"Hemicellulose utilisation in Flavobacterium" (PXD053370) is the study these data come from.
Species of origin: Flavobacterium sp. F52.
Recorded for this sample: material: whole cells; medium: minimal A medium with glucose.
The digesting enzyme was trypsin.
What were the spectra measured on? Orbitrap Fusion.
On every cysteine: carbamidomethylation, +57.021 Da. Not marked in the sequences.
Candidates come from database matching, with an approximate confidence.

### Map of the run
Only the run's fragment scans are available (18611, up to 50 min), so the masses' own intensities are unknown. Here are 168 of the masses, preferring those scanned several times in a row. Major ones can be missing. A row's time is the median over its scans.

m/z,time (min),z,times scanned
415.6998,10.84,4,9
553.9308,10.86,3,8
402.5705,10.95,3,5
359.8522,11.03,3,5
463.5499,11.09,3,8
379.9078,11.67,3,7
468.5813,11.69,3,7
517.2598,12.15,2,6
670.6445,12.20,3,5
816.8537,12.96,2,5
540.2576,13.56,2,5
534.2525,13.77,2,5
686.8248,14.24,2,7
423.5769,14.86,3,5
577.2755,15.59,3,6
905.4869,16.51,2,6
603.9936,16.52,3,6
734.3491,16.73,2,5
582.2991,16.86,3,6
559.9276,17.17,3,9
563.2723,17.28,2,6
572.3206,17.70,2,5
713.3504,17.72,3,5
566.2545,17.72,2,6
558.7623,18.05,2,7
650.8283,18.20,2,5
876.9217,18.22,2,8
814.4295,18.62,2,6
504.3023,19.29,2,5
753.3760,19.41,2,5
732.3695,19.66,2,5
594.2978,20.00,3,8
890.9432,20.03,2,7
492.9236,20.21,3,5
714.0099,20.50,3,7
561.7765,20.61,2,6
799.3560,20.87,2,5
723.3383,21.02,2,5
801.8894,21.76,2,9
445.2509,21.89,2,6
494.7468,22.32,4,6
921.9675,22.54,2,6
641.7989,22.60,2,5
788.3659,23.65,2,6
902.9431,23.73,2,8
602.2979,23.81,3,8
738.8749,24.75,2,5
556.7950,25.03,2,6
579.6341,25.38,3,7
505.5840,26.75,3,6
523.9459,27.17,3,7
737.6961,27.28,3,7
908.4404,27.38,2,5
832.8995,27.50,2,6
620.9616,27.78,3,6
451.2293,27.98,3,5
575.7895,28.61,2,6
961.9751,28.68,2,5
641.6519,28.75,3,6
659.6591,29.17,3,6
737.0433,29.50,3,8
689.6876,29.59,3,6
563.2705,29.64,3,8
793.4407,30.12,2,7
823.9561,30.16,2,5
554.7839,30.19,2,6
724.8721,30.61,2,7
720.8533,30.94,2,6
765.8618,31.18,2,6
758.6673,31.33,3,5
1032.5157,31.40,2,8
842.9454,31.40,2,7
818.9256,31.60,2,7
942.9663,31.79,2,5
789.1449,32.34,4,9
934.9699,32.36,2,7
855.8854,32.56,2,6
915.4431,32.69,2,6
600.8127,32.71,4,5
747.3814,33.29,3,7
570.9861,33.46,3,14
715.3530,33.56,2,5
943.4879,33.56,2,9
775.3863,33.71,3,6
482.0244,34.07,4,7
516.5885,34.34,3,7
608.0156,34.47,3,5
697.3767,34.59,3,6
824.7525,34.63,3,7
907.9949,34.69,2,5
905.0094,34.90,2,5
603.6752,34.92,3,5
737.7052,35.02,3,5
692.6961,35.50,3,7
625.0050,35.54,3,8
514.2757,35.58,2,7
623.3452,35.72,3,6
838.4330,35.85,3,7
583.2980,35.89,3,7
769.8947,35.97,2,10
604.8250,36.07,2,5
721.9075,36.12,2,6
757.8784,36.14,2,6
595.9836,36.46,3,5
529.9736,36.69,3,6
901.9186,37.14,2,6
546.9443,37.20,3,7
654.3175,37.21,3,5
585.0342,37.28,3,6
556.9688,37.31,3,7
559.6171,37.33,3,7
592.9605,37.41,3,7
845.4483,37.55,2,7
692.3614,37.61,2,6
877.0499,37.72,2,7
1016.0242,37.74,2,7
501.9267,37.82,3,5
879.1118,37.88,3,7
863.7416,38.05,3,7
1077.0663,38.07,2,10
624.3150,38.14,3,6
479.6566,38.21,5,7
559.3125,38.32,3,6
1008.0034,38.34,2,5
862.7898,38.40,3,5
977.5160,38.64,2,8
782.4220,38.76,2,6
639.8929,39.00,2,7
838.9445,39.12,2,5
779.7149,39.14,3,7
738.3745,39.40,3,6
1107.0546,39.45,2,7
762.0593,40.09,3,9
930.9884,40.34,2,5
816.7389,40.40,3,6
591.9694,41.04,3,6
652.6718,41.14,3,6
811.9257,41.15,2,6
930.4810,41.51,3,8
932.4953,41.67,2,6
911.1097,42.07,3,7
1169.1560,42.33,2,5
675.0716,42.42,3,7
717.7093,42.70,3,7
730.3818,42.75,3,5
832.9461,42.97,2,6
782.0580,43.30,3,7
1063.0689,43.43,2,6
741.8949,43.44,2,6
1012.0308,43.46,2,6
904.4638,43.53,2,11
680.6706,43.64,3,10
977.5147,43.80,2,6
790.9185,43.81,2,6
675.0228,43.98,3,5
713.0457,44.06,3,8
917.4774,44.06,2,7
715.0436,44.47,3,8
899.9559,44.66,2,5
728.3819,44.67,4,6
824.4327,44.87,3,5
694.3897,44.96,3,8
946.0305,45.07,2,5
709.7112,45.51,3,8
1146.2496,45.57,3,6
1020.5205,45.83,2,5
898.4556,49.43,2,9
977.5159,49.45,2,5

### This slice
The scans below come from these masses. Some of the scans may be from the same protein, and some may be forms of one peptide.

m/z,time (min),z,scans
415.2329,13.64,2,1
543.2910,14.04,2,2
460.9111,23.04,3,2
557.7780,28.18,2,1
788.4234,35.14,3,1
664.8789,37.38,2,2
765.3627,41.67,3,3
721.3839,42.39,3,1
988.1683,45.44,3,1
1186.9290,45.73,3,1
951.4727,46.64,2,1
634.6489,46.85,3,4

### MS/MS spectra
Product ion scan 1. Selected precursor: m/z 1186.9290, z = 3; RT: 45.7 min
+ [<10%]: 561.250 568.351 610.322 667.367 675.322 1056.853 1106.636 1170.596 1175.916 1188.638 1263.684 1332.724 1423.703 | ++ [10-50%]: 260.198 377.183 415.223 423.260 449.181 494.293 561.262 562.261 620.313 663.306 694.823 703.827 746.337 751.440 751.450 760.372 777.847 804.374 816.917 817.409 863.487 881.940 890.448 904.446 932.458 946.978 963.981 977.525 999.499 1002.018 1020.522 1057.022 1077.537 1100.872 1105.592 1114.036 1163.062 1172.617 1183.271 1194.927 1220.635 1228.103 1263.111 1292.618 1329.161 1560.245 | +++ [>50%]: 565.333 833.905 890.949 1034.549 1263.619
Interpreted peaks:
mz,ion
260.198,y2
377.183,b4
423.260,y3
494.293,y4
562.261,b6
565.333,y5
610.322,y12 2+
663.306,b7
751.440,y7
816.917,y16 2+
881.940,y17-NH3 2+
890.448,y17 2+
890.949,y17 2+ iso1
904.446,b9
946.978,y18 2+
977.525,y9
1020.522,y19 2+
1034.549,y10
1105.592,y11
1332.724,y13
Candidates:
1. AAAYGQTQITDASQLFIFANDLNAGPESVAAYIK: 0.99

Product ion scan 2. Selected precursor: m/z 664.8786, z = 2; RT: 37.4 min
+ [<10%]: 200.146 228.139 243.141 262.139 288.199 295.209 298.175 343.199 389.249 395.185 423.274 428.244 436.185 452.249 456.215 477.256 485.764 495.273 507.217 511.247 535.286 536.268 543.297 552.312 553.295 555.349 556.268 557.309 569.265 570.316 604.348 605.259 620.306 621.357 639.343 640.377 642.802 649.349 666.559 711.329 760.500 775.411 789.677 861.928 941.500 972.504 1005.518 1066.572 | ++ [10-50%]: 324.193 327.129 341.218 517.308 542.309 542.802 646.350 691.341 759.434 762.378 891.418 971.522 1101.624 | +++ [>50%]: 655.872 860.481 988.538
Interpreted peaks:
mz,ion
288.199,y2
324.193,b3-NH3
341.218,b3
343.199,internal LQT
389.249,y3
452.249,b4-NH3
485.764,y8-H2O 2+
517.308,y4
542.309,y9-H2O 2+
542.802,y9-NH3 2+
552.312,b5-H2O
553.295,b5-NH3
646.350,y5
655.872,prec-H2O 2+
759.434,y6
860.481,y7
971.522,y8-NH3
988.538,y8
1101.624,y9
Candidates:
1. QVLQTLEQTLR: 0.99

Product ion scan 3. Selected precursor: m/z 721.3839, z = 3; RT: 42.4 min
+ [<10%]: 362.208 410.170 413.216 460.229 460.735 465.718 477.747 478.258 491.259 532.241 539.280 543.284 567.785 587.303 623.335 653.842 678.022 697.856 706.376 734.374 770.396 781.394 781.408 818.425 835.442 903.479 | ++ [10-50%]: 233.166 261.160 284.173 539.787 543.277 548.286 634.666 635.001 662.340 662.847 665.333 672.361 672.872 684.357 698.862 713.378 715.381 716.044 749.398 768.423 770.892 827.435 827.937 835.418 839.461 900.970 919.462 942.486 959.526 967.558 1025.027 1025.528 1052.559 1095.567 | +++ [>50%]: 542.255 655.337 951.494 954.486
Interpreted peaks: none
Candidates: no confident match

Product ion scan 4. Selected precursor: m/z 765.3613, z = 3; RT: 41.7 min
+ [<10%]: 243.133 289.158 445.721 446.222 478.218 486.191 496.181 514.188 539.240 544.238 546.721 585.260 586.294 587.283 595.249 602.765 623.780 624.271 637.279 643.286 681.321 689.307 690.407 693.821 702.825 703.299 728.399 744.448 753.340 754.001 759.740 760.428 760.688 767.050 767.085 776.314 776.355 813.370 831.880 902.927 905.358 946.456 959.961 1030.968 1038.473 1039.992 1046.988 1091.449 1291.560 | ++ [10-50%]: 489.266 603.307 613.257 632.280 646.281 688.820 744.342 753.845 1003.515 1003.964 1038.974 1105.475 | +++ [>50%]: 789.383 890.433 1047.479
Interpreted peaks: none
Candidates: none found

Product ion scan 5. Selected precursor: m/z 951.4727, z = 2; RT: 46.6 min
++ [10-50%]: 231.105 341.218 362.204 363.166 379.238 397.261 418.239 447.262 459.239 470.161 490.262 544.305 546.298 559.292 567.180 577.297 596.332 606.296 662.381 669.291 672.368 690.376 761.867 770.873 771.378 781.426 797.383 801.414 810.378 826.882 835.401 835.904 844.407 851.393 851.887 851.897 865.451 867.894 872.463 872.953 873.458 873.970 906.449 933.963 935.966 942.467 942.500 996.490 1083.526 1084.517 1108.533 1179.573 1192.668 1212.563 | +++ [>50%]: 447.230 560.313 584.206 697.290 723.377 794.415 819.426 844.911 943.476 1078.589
Interpreted peaks:
mz,ion
363.166,internal FQS
447.230,y4
560.313,y5
723.377,y6
794.415,y7
865.451,y8
942.467,prec-H2O 2+
1108.533,b10
1179.573,b11
Candidates:
1. AIFQSIETM(+15.99)AAYISANR: 0.90

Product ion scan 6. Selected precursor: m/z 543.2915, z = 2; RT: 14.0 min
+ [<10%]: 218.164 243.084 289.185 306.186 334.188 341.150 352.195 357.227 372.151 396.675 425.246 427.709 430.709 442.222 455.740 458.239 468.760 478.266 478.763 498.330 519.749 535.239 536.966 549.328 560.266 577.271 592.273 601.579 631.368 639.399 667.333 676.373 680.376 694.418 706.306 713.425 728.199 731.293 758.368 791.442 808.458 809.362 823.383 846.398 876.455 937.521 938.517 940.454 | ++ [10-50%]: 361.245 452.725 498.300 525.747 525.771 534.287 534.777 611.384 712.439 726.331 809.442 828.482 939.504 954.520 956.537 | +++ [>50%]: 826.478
Interpreted peaks:
mz,ion
243.084,b2-NH3
334.188,internal TIH-H2O
352.195,internal TIH
361.245,y3
468.760,y8-H2O 2+
498.300,y4
534.287,prec-H2O 2+
534.777,prec-NH3 2+
611.384,y5
694.418,y6-H2O
712.439,y6
808.458,y7-H2O
809.362,b7-NH3
809.442,y7-NH3
826.478,y7
937.521,y8-NH3
938.517,y8-NH3 iso1
954.520,y8
Candidates:
1. MQNTIHTLK: 0.99

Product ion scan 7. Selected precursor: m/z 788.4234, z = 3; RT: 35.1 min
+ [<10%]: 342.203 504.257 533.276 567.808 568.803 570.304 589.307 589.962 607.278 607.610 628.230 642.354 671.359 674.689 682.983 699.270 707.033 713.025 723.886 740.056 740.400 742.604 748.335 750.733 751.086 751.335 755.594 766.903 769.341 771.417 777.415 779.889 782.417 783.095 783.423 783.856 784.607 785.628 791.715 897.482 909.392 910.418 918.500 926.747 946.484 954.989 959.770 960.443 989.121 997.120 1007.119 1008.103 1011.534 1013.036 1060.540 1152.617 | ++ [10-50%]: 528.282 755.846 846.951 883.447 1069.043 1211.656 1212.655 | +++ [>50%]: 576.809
Interpreted peaks:
mz,ion
342.203,b3
528.282,y9 2+
567.808,y10-H2O 2+
570.304,b5
576.809,y10 2+
671.359,b6
674.689,y18 3+
750.733,y20 3+
766.903,b14 2+
782.417,prec-H2O 3+
846.951,y15 2+
897.482,y16 2+
918.500,y8
946.484,y17-NH3 2+
954.989,y17 2+
1011.534,y18 2+
1060.540,y19-NH3 2+
1069.043,y19 2+
1152.617,y10
1211.656,b11
1212.655,b11 iso1
Candidates:
1. LLDLDTPSKLDPHSSIFTHVK: 0.90

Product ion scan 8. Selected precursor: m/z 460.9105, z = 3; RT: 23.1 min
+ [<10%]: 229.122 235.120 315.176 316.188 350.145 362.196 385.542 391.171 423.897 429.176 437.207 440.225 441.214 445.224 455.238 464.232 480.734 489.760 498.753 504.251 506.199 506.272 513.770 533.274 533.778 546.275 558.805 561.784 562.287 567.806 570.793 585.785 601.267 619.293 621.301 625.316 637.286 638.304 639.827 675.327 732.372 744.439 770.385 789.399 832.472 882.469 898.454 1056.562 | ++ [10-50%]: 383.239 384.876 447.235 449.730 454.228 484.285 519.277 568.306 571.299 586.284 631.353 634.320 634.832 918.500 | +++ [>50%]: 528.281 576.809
Against scan 7, the neutral mass is about 982.54 Da lighter. Shared peaks include that scan's y8, y9 2+ and y10 2+. Moved by the same mass: scan 7's b11 to 229.122 (b2 here).
Interpreted peaks:
mz,ion
229.122,b2
235.120,internal PH
350.145,internal DPH
383.239,y3
384.876,y10 3+
440.225,b8-H2O 2+
445.224,b4-H2O
455.238,prec-NH3 3+
484.285,y4
519.277,y9-H2O 2+
528.281,y9 2+
567.806,y10-H2O 2+
568.306,y10-NH3 2+
576.809,y10 2+
625.316,y11-H2O 2+
631.353,y5
634.320,y11 2+
637.286,b6
732.372,b7-H2O
744.439,y6
918.500,y8
Candidates:
1. LDPHSSIFTHVK: 0.99

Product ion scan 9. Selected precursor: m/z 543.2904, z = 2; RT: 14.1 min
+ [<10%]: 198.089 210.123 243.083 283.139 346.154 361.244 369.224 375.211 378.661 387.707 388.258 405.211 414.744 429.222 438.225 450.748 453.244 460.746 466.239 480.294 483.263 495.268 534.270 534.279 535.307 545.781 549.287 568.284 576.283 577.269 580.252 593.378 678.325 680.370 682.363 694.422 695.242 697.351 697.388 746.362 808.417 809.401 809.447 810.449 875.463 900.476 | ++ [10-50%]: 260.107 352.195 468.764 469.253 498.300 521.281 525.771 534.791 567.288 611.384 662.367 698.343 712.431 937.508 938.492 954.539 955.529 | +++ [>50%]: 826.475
The same precursor as scan 6 and at about the same time. Shared peaks include that scan's y3, y4, y5, y6, y7 and y8.
Interpreted peaks:
mz,ion
243.083,b2-NH3
260.107,b2
346.154,a3
352.195,internal TIH
361.244,y3
453.244,internal TIHT
466.239,internal NTIH
468.764,y8-H2O 2+
469.253,y8-NH3 2+
480.294,y4-H2O
498.300,y4
534.279,prec-H2O 2+
593.378,y5-H2O
611.384,y5
694.422,y6-H2O
712.431,y6
809.447,y7-NH3
826.475,y7
937.508,y8-NH3
954.539,y8
Candidates:
1. MQNTIHTLK: 0.99

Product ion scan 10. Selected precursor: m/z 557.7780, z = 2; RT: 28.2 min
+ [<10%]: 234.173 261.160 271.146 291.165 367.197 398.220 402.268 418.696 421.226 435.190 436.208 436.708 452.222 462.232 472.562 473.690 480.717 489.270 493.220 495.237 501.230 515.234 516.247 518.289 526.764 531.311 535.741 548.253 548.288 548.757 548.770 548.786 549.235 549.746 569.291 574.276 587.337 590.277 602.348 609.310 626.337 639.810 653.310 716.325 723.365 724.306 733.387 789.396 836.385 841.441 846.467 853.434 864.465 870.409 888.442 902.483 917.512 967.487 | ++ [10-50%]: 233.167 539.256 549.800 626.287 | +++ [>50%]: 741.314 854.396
Interpreted peaks:
mz,ion
233.167,a2
234.173,a2 iso1
261.160,b2
418.696,y8-H2O 2+
452.222,y4
489.270,b4
539.256,y5
548.770,prec-H2O 2+
626.287,y6
741.314,y7
836.385,y8-H2O
854.396,y8
967.487,y9
Candidates:
1. FIIDSSGYGR: 0.99

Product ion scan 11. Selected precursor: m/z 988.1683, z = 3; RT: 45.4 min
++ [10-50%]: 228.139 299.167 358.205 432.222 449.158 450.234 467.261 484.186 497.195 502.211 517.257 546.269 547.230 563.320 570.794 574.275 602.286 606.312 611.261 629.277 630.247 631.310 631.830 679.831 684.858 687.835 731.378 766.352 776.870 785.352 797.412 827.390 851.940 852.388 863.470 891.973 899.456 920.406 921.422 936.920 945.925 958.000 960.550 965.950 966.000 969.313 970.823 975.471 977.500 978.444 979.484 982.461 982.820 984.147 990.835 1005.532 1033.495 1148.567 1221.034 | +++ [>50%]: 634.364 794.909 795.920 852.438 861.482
Interpreted peaks:
mz,ion
299.167,internal AIN
432.222,y4-H2O
450.234,y4
546.269,b5
563.320,y5
629.277,internal PSSEDL
634.364,y6
794.909,y15 2+
851.940,y16 2+
852.438,y16 2+ iso1
861.482,y8
899.456,y17-H2O 2+
920.406,b9
960.550,y9
1033.495,b10
Candidates:
1. GPMFLSDTAININPSSEDLVNIALMTAK: 0.90

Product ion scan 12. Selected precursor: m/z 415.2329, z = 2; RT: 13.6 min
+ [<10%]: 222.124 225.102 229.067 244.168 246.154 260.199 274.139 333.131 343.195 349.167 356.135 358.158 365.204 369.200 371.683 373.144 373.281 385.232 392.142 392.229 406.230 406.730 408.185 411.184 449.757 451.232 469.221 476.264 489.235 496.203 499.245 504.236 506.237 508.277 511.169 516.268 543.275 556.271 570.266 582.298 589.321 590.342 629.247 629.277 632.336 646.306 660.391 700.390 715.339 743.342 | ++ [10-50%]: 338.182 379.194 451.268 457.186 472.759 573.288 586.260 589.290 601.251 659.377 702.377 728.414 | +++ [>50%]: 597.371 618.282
Interpreted peaks:
mz,ion
260.199,y2
373.281,y3
406.230,prec-H2O 2+
457.186,b4
570.266,b5
597.371,y5
728.414,y6
Candidates:
1. TMSHLIK: 0.55
2. TMSHLLK: 0.30
The I/L forms fit the peaks equally well.

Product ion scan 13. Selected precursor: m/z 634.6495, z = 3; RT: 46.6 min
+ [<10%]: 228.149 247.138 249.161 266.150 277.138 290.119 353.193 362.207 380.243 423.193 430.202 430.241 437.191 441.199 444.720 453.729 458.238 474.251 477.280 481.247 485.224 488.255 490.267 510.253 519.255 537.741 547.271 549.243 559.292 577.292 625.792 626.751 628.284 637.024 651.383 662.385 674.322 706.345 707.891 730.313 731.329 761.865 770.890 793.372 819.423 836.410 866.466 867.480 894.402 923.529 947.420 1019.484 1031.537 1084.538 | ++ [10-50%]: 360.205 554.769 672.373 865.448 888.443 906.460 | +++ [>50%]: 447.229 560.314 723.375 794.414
The same neutral mass as scan 5, in a different charge state and at about the same time. The peaks in common include that scan's y4, y5, y6, y7 and y8.
Interpreted peaks:
mz,ion
430.202,y4-NH3
447.229,y4
560.314,y5
706.345,y6-NH3
723.375,y6
794.414,y7
865.448,y8
1019.484,b9-H2O
Candidates:
1. AIFQSIETM(+15.99)AAYISANR: 0.90

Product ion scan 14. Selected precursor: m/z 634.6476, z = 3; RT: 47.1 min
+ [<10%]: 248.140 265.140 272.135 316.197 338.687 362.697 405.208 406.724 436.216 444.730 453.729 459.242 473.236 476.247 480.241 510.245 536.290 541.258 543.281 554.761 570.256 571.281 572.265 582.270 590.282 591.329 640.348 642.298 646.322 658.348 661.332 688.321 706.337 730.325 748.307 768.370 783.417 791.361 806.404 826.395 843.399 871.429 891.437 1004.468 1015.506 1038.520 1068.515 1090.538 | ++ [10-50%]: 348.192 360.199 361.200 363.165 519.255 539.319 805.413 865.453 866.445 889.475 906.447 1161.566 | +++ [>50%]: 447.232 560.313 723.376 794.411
The same precursor as scan 13 and at about the same time. Shared peaks include scan 13's y4, y5, y6, y7 and y8.
Interpreted peaks:
mz,ion
272.135,y2-NH3
348.192,internal AYI
360.199,y3
363.165,internal FQS
447.232,y4
476.247,internal IFQS
543.281,y5-NH3
560.313,y5
723.376,y6
794.411,y7
865.453,y8
1090.538,b10-H2O
1161.566,b11-H2O
Candidates:
1. AIFQSIETM(+15.99)AAYISANR: 0.90

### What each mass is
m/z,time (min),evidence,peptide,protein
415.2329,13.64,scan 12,TMSHLIK (I or L uncertain),Glyceraldehyde 3-phosphate dehydrogenase (A0ABY0M090)
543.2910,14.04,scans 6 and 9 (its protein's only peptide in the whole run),MQNTIHTLK,FeoA family protein (A0A1G5C4K6) (rests on one peptide)
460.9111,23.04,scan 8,LDPHSSIFTHVK,Ferredoxin--NADP reductase (A0AAC9GIV8)
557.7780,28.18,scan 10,FIIDSSGYGR,Ferredoxin--NADP reductase (A0AAC9GIV8)
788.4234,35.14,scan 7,LLDLDTPSKLDPHSSIFTHVK,Ferredoxin--NADP reductase (A0AAC9GIV8)
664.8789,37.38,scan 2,QVLQTLEQTLR,PH1107-like glycosidase (A0A444W1E5)
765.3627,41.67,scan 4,unknown,-
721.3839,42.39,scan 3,unknown,-
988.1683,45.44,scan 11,GPMFLSDTAININPSSEDLVNIALMTAK,-
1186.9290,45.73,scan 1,AAAYGQTQITDASQLFIFANDLNAGPESVAAYIK,-
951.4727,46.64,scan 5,AIFQSIETM(+15.99)AAYISANR,Acyl carrier protein (A0A1G5BTA0)
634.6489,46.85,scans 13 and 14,AIFQSIETM(+15.99)AAYISANR,Acyl carrier protein (A0A1G5BTA0)

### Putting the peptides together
- Scans 7, 8 and 10: 3 peptides of Ferredoxin--NADP reductase (BB050_01499, A0AAC9GIV8, Flavobacterium anhuiense). These scans cover residues 157-166 and 171-191 of its 416 residues.